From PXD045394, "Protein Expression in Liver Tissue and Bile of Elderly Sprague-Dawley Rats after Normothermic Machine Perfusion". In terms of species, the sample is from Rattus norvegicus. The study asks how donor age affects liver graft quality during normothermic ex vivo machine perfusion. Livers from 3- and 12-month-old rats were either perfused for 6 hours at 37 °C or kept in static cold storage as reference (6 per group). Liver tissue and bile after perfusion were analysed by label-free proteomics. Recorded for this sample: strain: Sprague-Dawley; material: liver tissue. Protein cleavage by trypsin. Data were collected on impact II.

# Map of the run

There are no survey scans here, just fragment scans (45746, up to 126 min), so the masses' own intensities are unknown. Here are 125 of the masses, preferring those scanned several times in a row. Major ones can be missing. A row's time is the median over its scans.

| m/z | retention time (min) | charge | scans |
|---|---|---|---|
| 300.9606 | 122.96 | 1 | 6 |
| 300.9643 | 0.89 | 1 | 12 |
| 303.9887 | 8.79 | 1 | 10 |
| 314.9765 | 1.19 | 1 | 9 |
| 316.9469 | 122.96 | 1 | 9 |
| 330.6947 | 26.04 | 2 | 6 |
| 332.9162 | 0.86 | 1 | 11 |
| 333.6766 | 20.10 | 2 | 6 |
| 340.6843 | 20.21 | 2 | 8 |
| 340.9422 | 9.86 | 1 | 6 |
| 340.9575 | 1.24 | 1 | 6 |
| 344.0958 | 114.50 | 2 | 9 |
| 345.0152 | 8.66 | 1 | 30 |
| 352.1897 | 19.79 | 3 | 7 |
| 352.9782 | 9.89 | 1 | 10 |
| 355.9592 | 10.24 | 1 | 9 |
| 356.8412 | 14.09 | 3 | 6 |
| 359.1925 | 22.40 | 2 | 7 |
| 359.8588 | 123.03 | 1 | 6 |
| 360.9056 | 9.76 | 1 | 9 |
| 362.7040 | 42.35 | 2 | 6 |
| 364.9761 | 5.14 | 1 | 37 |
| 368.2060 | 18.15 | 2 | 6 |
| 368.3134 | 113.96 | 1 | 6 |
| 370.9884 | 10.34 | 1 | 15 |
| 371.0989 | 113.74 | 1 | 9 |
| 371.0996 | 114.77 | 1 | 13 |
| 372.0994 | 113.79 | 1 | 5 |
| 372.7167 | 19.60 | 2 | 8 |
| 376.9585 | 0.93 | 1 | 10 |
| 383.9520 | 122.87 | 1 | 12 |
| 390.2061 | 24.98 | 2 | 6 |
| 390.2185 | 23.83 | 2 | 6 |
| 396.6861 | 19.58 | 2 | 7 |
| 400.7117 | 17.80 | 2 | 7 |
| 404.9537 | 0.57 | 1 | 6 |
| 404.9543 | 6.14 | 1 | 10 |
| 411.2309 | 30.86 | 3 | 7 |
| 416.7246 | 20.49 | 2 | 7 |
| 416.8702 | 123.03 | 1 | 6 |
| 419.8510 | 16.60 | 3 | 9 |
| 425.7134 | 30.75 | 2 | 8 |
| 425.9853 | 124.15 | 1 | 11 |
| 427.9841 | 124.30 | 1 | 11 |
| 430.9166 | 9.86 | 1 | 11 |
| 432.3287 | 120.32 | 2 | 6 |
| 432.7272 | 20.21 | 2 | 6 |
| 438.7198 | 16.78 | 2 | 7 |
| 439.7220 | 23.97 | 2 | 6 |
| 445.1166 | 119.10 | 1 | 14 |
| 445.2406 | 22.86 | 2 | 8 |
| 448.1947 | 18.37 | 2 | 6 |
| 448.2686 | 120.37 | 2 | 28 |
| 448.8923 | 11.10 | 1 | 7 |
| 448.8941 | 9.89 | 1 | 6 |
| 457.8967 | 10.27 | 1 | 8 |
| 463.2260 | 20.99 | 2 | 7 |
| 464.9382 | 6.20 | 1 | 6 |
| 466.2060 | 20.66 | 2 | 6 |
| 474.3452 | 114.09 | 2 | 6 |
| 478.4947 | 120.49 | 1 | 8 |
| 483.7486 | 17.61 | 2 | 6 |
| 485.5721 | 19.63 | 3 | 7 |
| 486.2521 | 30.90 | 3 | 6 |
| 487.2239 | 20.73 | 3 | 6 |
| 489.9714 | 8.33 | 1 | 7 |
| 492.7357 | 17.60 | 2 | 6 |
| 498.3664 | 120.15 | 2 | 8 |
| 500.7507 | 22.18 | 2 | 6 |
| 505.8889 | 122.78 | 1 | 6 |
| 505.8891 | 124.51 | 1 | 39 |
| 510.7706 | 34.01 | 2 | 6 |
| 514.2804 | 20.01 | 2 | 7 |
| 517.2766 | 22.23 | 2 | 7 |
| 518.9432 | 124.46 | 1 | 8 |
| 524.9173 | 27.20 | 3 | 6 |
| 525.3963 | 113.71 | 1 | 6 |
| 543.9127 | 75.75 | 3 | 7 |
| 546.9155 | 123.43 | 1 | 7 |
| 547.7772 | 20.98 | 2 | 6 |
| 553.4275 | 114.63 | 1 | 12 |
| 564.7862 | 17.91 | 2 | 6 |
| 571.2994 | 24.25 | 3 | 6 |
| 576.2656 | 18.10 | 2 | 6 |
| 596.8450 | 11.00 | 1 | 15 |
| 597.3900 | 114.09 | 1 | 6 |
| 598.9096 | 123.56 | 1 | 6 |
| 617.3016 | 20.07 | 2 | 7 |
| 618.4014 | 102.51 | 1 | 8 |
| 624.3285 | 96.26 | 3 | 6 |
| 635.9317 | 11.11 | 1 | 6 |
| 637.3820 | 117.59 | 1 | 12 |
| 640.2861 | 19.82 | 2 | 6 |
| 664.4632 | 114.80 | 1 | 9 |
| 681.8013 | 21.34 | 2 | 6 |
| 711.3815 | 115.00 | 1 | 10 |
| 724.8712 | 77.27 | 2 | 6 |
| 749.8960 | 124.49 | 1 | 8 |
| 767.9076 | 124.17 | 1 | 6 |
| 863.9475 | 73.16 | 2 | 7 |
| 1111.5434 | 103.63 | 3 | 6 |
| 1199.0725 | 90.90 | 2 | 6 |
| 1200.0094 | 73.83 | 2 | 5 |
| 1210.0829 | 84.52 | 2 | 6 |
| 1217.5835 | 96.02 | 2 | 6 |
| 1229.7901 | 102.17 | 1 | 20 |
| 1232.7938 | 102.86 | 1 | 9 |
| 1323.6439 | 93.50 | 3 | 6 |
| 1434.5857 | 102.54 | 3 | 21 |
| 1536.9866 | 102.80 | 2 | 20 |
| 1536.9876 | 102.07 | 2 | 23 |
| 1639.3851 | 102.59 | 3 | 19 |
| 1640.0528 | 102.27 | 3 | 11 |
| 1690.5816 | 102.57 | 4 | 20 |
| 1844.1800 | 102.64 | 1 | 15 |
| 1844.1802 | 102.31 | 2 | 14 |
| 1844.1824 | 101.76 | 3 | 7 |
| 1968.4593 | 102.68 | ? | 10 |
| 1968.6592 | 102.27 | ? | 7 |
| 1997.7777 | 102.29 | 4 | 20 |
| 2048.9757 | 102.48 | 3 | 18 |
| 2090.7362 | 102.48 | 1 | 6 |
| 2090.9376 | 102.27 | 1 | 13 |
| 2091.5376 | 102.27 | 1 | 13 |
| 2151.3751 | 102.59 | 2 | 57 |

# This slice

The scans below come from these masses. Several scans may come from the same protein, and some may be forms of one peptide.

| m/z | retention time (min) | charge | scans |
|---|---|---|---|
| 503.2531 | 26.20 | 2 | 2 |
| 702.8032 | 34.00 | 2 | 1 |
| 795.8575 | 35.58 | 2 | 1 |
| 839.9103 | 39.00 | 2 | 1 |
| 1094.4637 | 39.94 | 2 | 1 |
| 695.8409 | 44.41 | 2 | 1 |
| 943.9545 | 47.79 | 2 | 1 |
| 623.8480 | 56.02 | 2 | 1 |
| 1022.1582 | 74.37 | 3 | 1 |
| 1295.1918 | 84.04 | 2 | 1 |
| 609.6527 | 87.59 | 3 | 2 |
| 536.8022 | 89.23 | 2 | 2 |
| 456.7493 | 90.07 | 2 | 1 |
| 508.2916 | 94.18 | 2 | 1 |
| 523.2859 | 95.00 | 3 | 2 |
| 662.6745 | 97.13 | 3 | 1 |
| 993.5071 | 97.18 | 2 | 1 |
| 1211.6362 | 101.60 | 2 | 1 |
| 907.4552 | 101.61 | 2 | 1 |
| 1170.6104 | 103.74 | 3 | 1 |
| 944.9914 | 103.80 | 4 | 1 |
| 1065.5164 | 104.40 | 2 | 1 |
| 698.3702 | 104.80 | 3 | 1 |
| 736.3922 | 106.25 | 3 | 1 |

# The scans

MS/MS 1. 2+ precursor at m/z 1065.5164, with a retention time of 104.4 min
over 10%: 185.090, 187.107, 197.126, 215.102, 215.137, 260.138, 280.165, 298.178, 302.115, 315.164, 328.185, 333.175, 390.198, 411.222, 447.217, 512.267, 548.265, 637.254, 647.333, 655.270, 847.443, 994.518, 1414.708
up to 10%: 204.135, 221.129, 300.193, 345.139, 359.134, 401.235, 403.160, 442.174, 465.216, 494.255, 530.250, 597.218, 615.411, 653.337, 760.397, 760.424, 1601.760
Interpreted peaks: 204.135 = y2; 333.175 = y3; 390.198 = y4; 447.217 = y5; 548.265 = y6; 647.333 = y7; 760.424 = y8; 847.443 = y9; 994.518 = y10; 215.102 = b2; 328.185 = b3; 315.164 = y3-18; 530.250 = y6-18; 411.222 = b4-18; 512.267 = b5-18; 187.107 = a2; 300.193 = a3; 197.126 = internal LT-18; 215.137 = internal LT; 345.139 = internal TGGE; 359.134 = internal WGD; 401.235 = internal SIVT
Top hit: DVLTTWGDTFFSIVTGGEGK, very high, 99%
Source protein: MIA SH3 domain ER export factor 3 (Mia3, A0ABK0LMS4)

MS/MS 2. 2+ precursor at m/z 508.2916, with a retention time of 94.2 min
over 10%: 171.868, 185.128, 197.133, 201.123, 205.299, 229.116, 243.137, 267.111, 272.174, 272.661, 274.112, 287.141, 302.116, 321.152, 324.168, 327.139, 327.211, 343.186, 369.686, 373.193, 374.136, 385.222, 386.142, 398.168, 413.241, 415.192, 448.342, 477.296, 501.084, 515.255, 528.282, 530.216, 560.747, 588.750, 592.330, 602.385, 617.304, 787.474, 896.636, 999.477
Interpreted peaks: none
Top hit: unknown

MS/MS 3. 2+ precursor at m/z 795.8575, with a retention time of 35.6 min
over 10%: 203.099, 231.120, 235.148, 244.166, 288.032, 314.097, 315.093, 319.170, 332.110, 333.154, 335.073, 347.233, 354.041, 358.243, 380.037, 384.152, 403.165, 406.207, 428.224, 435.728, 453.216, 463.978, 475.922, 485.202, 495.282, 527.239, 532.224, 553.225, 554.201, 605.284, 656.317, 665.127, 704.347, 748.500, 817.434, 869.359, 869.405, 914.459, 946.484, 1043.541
Interpreted peaks: 605.284 = y6; 704.347 = y7; 817.434 = y8; 946.484 = y9; 1043.541 = y10; 332.110 = b3; 314.097 = b3-18; 869.359 = b8-18
Top hit: DSETDPELVNTGEGK, high, 90%
Source protein: MIA SH3 domain ER export factor 3 (Mia3, A0ABK0LMS4)

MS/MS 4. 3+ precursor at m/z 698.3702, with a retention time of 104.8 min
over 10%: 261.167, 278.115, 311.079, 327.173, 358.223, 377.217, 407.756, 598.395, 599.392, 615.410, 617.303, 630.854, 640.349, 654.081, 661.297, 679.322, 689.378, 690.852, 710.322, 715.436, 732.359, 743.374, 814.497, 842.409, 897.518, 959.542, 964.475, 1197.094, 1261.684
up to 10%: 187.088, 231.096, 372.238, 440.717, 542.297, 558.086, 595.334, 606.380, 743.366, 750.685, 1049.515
Interpreted peaks: 715.436 = y7; 358.223 = y7(2+); 814.497 = y8; 407.756 = y8(2+); 1049.515 = b10
Top hit: IGINGDFFANMVVDAVLAVK, low, 40%; alternatively something unlisted, low, 60%
Source protein: T-complex protein 1 subunit alpha (Tcp1, P28480), if the peptide is right

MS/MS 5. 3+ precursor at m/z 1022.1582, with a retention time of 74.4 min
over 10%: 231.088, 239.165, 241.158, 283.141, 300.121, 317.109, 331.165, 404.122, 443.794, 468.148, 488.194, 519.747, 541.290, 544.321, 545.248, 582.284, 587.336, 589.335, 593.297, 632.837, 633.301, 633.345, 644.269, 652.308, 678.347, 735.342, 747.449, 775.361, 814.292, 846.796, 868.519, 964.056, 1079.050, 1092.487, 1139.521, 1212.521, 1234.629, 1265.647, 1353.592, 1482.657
Interpreted peaks: 587.336 = y5; 868.519 = y8; 632.837 = y12(2+); 519.747 = b10(2+); 1139.521 = b11
Top hit: NADLHSGTELTLDNSMTPPSDPALPLETK, low, 60%; alternatively something unlisted, low, 40%
Source protein: Microtubule-associated protein 4 (Map4, Q5M7W5), if the peptide is right

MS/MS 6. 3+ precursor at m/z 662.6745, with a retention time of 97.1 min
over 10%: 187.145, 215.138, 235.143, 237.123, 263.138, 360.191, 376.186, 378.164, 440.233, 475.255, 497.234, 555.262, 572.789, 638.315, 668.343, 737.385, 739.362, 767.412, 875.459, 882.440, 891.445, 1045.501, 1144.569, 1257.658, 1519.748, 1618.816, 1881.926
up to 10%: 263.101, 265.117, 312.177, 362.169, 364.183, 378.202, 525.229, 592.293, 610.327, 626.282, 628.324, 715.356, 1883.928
Interpreted peaks: 875.459 = y7; 628.324 = b6; 715.356 = b7; 497.234 = b5-18; 610.327 = b6-18
Top hit: LQSGELSPEAVFFTYLGK, low, 60%; alternatively something unlisted, low, 40%
Source protein: Fatty-acid amide hydrolase 1 (Faah, P97612), if the peptide is right

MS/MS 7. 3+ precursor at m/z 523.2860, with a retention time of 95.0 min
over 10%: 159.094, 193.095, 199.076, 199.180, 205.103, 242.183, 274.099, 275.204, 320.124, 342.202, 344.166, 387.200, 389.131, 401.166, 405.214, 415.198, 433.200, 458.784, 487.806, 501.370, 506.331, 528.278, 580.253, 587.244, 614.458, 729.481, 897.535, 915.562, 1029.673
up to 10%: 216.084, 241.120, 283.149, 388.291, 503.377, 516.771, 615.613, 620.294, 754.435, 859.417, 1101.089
Interpreted peaks: 275.204 = y2; 388.291 = y3; 501.370 = y4; 614.458 = y5; 729.481 = y6; 915.562 = y7; 897.535 = y7-18; 193.095 = a2; 242.183 = internal LK; 320.124 = internal FGD; 342.202 = internal DII; 415.198 = internal DIW; 528.278 = internal IWDI; 159.094 = W immonium
Top hit: GYFGDIWDIILKK, very high, 99%
Source protein: Fatty-acid amide hydrolase 1 (Faah, P97612)

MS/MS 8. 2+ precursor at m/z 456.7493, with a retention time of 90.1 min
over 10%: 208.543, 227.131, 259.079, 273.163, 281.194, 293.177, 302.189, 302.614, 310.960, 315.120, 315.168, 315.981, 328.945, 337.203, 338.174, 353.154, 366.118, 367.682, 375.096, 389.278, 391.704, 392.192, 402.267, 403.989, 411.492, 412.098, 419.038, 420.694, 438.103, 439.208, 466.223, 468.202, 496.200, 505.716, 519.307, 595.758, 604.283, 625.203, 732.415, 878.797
Interpreted peaks: 259.079 = b2-17
Top hit: M(ox)QAPPPKK, low, 60%; alternatively something unlisted, low, 40%
Source protein: Protein PRRC2A (Prrc2a, Q6MG48), if the peptide is right

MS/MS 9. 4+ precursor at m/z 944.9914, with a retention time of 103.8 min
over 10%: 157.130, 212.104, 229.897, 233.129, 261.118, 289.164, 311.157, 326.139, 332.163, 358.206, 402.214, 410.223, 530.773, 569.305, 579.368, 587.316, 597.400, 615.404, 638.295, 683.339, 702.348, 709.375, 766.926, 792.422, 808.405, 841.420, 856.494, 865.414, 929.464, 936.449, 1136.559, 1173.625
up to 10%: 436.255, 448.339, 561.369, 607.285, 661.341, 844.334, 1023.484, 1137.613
Interpreted peaks: 289.164 = y3; 638.295 = y6; 808.405 = y8; 865.414 = y9; 936.449 = y10; 1023.484 = y11; 1136.559 = y12; 709.375 = b7; 530.773 = b10(2+); 1173.625 = b11; 587.316 = b11(2+); 929.464 = b9-18; 569.305 = internal PFLPN
Top hit: (pyro)-QRLEAAGHTLIPFLPNNIPYALEVLSAGGLFSDGGR, high, 90%
Source protein: Fatty-acid amide hydrolase 1 (Faah, P97612)

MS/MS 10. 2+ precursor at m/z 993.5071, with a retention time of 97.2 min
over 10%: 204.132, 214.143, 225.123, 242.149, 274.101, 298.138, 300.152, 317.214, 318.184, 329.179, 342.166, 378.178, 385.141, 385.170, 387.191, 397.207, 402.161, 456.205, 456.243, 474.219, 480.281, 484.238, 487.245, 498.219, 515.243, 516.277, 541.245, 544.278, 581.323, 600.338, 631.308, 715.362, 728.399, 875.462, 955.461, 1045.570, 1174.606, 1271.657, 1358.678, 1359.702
Interpreted peaks: 204.132 = y2; 317.214 = y3; 480.281 = y4; 581.323 = y5; 728.399 = y6; 875.462 = y7; 1045.570 = y9; 1174.606 = y10; 1271.657 = y11; 1358.678 = y12; 242.149 = b2; 329.179 = b3; 515.243 = b5; 715.362 = b7; 225.123 = b2-17; 498.219 = b5-17; 487.245 = a5; 274.101 = internal SGE; 298.138 = internal PEA; 300.152 = internal GEL; 385.170 = internal SPEA; 397.207 = internal PEAV; 402.161 = internal QSGE
Top hit: LQSGELSPEAVFFTYLGK, very high, 99%
Source protein: Fatty-acid amide hydrolase 1 (Faah, P97612)

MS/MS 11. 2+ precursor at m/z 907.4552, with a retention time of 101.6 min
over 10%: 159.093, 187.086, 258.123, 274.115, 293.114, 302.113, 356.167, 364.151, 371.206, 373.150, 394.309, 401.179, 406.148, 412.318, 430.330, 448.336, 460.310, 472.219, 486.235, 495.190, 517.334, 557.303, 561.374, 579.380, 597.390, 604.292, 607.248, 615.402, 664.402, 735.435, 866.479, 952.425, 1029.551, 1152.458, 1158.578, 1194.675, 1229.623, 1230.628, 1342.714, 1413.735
Interpreted peaks: 460.310 = y4; 517.334 = y5; 664.402 = y6; 735.435 = y7; 866.479 = y8; 1029.551 = y9; 1158.578 = y10; 1229.623 = y11; 1342.714 = y12; 1413.735 = y13; 401.179 = b3; 472.219 = b4; 364.151 = internal AEY; 371.206 = internal WAL; 373.150 = internal DWA; 486.235 = internal DWAL; 495.190 = internal AEYM; 159.093 = W immonium
Top hit: VDWALAEYMAFGSLLK, very high, 99%
Source protein: 2-oxoglutarate dehydrogenase complex component E1 (Ogdh, Q5XI78) (or a close relative)

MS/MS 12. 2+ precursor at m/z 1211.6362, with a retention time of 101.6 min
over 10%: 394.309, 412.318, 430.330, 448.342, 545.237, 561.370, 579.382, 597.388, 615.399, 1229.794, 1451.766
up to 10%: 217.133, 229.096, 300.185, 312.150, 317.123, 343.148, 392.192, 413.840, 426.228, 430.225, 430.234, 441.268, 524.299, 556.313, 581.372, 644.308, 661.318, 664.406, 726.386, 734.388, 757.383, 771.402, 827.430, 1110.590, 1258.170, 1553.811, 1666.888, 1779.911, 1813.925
Interpreted peaks: 430.234 = y4; 1110.590 = y11; 1451.766 = y14; 726.386 = y14(2+); 317.123 = b3; 545.237 = b5; 644.308 = b6; 757.383 = b7
Top hit: AMNLDVLLTPMLGPALDLNTPGR, high, 90%
Source protein: Fatty-acid amide hydrolase 1 (Faah, P97612)

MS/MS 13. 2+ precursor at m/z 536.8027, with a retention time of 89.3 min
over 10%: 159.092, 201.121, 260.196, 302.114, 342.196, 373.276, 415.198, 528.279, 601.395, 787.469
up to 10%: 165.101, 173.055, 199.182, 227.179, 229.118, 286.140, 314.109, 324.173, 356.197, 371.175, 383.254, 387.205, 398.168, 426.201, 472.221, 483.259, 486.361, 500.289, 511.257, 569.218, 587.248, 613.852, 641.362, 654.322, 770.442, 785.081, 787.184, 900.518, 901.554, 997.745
Interpreted peaks: 260.196 = y2; 373.276 = y3; 486.361 = y4; 601.395 = y5; 787.469 = y6; 173.055 = b2; 286.140 = b3; 472.221 = b4; 587.248 = b5; 770.442 = y6-17; 229.118 = internal DI; 302.114 = internal WD; 415.198 = internal DIW; 528.279 = internal IWDI; 159.092 = W immonium
Top hit: GDIWDIILK, very high, 99%
Source protein: Fatty-acid amide hydrolase 1 (Faah, P97612)

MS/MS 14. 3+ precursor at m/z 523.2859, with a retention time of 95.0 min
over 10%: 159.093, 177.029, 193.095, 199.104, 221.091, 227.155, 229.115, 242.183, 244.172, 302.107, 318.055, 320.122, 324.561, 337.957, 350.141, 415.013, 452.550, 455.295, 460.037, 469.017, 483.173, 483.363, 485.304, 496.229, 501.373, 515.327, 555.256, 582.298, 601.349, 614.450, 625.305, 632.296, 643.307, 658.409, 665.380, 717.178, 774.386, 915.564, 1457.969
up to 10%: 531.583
The same precursor as scan 7 and at about the same time. Recurring here: that scan's y4, y5 and y7.
Interpreted peaks: 501.373 = y4; 614.450 = y5; 915.564 = y7; 221.091 = b2; 483.363 = y4-18; 665.380 = y11-18(2+); 193.095 = a2; 320.122 = internal FGD; 159.093 = W immonium
Top hit: GYFGDIWDIILKK, high, 90%
Source protein: Fatty-acid amide hydrolase 1 (Faah, P97612)

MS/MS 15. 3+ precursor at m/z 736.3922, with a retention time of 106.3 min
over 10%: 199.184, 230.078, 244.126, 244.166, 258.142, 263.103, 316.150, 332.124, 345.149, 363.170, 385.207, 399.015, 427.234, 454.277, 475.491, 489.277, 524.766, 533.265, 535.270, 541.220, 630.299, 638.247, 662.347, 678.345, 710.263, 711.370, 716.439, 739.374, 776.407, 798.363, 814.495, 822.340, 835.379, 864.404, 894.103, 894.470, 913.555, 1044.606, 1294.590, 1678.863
Interpreted peaks: none
Top hit: unidentified

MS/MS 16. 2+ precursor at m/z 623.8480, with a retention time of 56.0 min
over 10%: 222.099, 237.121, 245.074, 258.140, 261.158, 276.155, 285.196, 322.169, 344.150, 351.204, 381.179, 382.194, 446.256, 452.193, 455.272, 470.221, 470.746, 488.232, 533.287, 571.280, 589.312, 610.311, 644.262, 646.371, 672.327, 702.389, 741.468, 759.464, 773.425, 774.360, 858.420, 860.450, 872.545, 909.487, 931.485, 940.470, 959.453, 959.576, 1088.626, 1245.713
Interpreted peaks: 276.155 = y2; 446.256 = y4; 533.287 = y5; 646.371 = y6; 759.464 = y7; 872.545 = y8; 959.576 = y9; 1088.626 = y10; 488.232 = b5; 258.140 = y2-18; 470.221 = b5-18
Top hit: ASESLILSVAEK, very high, 99%
Source protein: MIA SH3 domain ER export factor 3 (Mia3, A0ABK0LMS4)

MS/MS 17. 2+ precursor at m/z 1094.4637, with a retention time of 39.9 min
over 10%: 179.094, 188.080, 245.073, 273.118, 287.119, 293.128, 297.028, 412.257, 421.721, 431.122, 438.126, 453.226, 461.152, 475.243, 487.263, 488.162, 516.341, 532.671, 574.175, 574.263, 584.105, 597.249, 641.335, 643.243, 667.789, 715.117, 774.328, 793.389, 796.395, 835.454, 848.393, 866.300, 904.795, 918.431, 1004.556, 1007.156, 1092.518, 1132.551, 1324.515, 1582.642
Interpreted peaks: 487.263 = y4; 774.328 = b8; 1582.642 = y15-17
Top hit: LGDSESQGPDAEDLGDDPSQR, low, 60%; alternatively something unlisted, low, 40%
Source protein: MIA SH3 domain ER export factor 3 (Mia3, A0ABK0LMS4), if the peptide is right

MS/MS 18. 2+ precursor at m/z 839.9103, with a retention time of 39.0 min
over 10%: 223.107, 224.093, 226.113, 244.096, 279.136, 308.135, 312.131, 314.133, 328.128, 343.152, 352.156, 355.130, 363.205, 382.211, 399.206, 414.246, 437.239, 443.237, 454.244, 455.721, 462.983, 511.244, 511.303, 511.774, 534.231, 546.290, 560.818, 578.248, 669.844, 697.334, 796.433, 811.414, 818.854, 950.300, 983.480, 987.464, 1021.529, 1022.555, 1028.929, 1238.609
Interpreted peaks: 414.246 = y4; 511.303 = y5; 796.433 = y8; 1021.529 = y10; 454.244 = y9-17(2+)
Top hit: WTGPSEPQPSTPAPAR, high, 90%
Source protein: Transmembrane protein 82 (Tmem82, A0ABK0L370)

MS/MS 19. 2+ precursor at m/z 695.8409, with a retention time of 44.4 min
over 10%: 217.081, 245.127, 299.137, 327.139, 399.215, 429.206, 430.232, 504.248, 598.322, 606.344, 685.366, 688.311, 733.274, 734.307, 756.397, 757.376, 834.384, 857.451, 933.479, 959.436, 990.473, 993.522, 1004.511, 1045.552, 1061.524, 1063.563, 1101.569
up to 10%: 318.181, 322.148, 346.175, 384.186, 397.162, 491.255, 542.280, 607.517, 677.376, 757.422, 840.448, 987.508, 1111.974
Interpreted peaks: 598.322 = y6; 685.366 = y7; 756.397 = y8; 857.451 = y9; 1004.511 = y10; 1101.569 = y11; 987.508 = y10-17; 542.280 = y11-18(2+); 688.311 = b7-18; 245.127 = internal PF; 346.175 = internal PFT
Top hit: SAMPFTASPAPGTR, high, 90%
Source protein: PDZ and LIM domain protein 1 (Pdlim1, P52944)

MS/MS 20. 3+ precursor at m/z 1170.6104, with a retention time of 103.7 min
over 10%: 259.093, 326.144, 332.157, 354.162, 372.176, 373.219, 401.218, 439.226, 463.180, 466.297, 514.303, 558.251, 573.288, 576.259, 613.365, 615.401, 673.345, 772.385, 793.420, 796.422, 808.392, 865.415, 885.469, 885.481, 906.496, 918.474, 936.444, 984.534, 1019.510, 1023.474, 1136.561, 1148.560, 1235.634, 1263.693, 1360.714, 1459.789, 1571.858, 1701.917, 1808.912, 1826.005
Relative to scan 9, this peptide measures about 267.13 Da lighter. The peaks in common include that scan's y8, y9, y10, y11 and y12. Shifted by that mass: that scan's b11 to 906.496 (b9 here).
Interpreted peaks: 808.392 = y8; 865.415 = y9; 936.444 = y10; 1023.474 = y11; 1136.561 = y12; 1235.634 = y13; 1808.912 = y18; 793.420 = b8; 906.496 = b9; 1263.693 = b12; 1701.917 = b16; 326.144 = internal PNN; 332.157 = internal PYA; 439.226 = internal LPNN
Top hit: LEAAGHTLIPFLPNNIPYALEVLSAGGLFSDGGR, high, 90%
Source protein: Fatty-acid amide hydrolase 1 (Faah, P97612)

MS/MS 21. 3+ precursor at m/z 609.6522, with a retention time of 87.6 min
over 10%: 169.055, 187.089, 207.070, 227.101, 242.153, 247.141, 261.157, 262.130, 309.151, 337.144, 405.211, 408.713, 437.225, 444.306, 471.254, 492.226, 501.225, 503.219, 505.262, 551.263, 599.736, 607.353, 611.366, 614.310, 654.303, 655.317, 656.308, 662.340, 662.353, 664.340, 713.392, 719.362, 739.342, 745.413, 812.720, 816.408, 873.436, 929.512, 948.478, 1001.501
Interpreted peaks: 662.340 = y5; 719.362 = y6; 816.408 = y7; 408.713 = y7(2+); 873.436 = y8; 437.225 = y8(2+); 1001.501 = y9; 501.225 = b4; 614.310 = b5; 713.392 = b6; 227.101 = b2-18; 471.254 = internal TQQI
Top hit: (ac)-TTQQIVLQGPGPWGFR, very high, 99%
Source protein: PDZ and LIM domain protein 1 (Pdlim1, P52944)

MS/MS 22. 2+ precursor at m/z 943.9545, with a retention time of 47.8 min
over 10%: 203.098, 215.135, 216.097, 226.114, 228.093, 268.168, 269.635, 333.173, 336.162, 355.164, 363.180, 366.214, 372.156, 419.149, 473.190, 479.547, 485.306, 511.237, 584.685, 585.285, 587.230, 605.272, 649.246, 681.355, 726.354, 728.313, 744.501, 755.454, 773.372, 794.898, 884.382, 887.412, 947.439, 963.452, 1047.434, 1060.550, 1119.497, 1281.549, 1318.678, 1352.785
Interpreted peaks: 887.412 = y16(2+)
Top hit: LPQENTGDISVQVSEDR, low, 60%; alternatively something unlisted, low, 40%
Source protein: MIA SH3 domain ER export factor 3 (Mia3, A0ABK0LMS4), if the peptide is right

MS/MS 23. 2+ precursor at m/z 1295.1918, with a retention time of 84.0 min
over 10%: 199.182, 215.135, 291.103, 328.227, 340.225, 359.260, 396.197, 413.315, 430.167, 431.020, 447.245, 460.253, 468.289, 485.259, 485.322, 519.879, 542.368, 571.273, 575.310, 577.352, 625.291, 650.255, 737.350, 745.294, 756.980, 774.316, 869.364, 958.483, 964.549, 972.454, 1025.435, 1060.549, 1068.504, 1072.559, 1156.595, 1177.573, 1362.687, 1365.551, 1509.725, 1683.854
Interpreted peaks: 575.310 = y5; 964.549 = y8; 328.227 = b3; 199.182 = a2
Top hit: IITITGTQDQIQNAQYLLQNSVK, very low, 35%; alternatively something unlisted, moderate, 65%
Source protein: Heterogeneous nuclear ribonucleoprotein K (Hnrnpk, P61980), if the peptide is right

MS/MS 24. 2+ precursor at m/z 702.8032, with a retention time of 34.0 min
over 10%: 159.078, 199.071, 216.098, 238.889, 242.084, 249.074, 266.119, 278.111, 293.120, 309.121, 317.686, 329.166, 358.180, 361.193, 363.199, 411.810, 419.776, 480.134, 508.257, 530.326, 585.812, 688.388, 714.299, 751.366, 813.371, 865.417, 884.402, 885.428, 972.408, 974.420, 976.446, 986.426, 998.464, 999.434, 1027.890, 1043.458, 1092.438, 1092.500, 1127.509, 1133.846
Interpreted peaks: 249.074 = y2; 714.299 = y7; 813.371 = y8; 884.402 = y9; 998.464 = y10; 1127.509 = y11; 278.111 = b3; 972.408 = b10; 1043.458 = b11; 216.098 = internal SGA
Top hit: GGYENAVHSGALDD, very high, 99%
Source protein: T-complex protein 1 subunit alpha (Tcp1, P28480)

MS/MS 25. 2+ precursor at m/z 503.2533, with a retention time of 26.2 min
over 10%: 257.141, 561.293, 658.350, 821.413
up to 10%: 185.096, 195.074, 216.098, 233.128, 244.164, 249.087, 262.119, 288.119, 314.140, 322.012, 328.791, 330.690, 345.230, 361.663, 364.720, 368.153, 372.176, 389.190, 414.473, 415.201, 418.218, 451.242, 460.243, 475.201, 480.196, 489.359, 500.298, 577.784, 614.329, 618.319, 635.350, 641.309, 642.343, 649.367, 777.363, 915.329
Interpreted peaks: 345.230 = y3; 460.243 = y4; 561.293 = y5; 658.350 = y6; 821.413 = y7; 185.096 = b2
Top hit: SPYPTDVAR, very high, 99%
Source protein: 2-oxoglutarate dehydrogenase complex component E1 (Ogdh, Q5XI78) (or a close relative)

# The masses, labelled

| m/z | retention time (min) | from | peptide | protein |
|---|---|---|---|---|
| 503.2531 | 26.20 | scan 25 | SPYPTDVAR | Ogdh (or a close relative) |
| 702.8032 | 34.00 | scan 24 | GGYENAVHSGALDD | Tcp1 |
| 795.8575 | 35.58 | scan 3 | DSETDPELVNTGEGK | Mia3 |
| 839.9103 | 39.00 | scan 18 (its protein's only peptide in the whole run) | WTGPSEPQPSTPAPAR | Tmem82 (rests on one peptide) |
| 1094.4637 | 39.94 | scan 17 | LGDSESQGPDAEDLGDDPSQR (uncertain) | Mia3, if the peptide is right |
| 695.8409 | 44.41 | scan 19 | SAMPFTASPAPGTR | Pdlim1 |
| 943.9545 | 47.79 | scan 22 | LPQENTGDISVQVSEDR (uncertain) | Mia3, if the peptide is right |
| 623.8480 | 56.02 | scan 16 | ASESLILSVAEK | Mia3 |
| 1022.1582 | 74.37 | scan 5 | NADLHSGTELTLDNSMTPPSDPALPLETK (uncertain) | Map4, if the peptide is right |
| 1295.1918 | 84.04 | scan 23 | IITITGTQDQIQNAQYLLQNSVK (only a guess) | Hnrnpk, if the peptide is right |
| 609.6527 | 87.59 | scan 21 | (ac)-TTQQIVLQGPGPWGFR | Pdlim1 |
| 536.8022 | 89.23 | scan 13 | GDIWDIILK | Faah |
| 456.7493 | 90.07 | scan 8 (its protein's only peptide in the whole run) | M(ox)QAPPPKK (uncertain) | Prrc2a, if the peptide is right (rests on one peptide) |
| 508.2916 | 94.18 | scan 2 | unknown | - |
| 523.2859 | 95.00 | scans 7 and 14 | GYFGDIWDIILKK | Faah |
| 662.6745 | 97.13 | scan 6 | LQSGELSPEAVFFTYLGK (uncertain) | Faah, if the peptide is right |
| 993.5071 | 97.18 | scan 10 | LQSGELSPEAVFFTYLGK | Faah |
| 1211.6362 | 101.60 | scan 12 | AMNLDVLLTPMLGPALDLNTPGR | Faah |
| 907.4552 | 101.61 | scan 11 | VDWALAEYMAFGSLLK | Ogdh (or a close relative) |
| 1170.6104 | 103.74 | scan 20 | LEAAGHTLIPFLPNNIPYALEVLSAGGLFSDGGR | Faah |
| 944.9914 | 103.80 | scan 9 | (pyro)-QRLEAAGHTLIPFLPNNIPYALEVLSAGGLFSDGGR | Faah |
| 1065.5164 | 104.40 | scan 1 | DVLTTWGDTFFSIVTGGEGK | Mia3 |
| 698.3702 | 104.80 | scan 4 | IGINGDFFANMVVDAVLAVK (only a guess) | Tcp1, if the peptide is right |
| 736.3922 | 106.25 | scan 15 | unknown | - |

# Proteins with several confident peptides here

- Scans 1, 3 and 16: 3 peptides of MIA SH3 domain ER export factor 3 (Mia3, A0ABK0LMS4). These scans cover residues 374-393, 446-460 and 969-980 of its 1968 residues. Scans 17 and 22 may belong here too.
- Scans 7, 9, 10, 12, 13, 14 and 20: 6 peptides of Fatty-acid amide hydrolase 1 (Faah, P97612). These scans cover residues 86-103, 351-386, 464-486 and 525-537 of its 579 residues. Scan 6 may belong here too.
- Scans 11 and 25: 2 peptides of 2-oxoglutarate dehydrogenase complex component E1 (Ogdh, Q5XI78). These scans cover residues 458-466 and 651-666 of its 1023 residues. Each could also come from a close relative.
- Scans 19 and 21: 2 peptides of PDZ and LIM domain protein 1 (Pdlim1, P52944). These scans cover residues 2-17 and 123-136 of its 327 residues.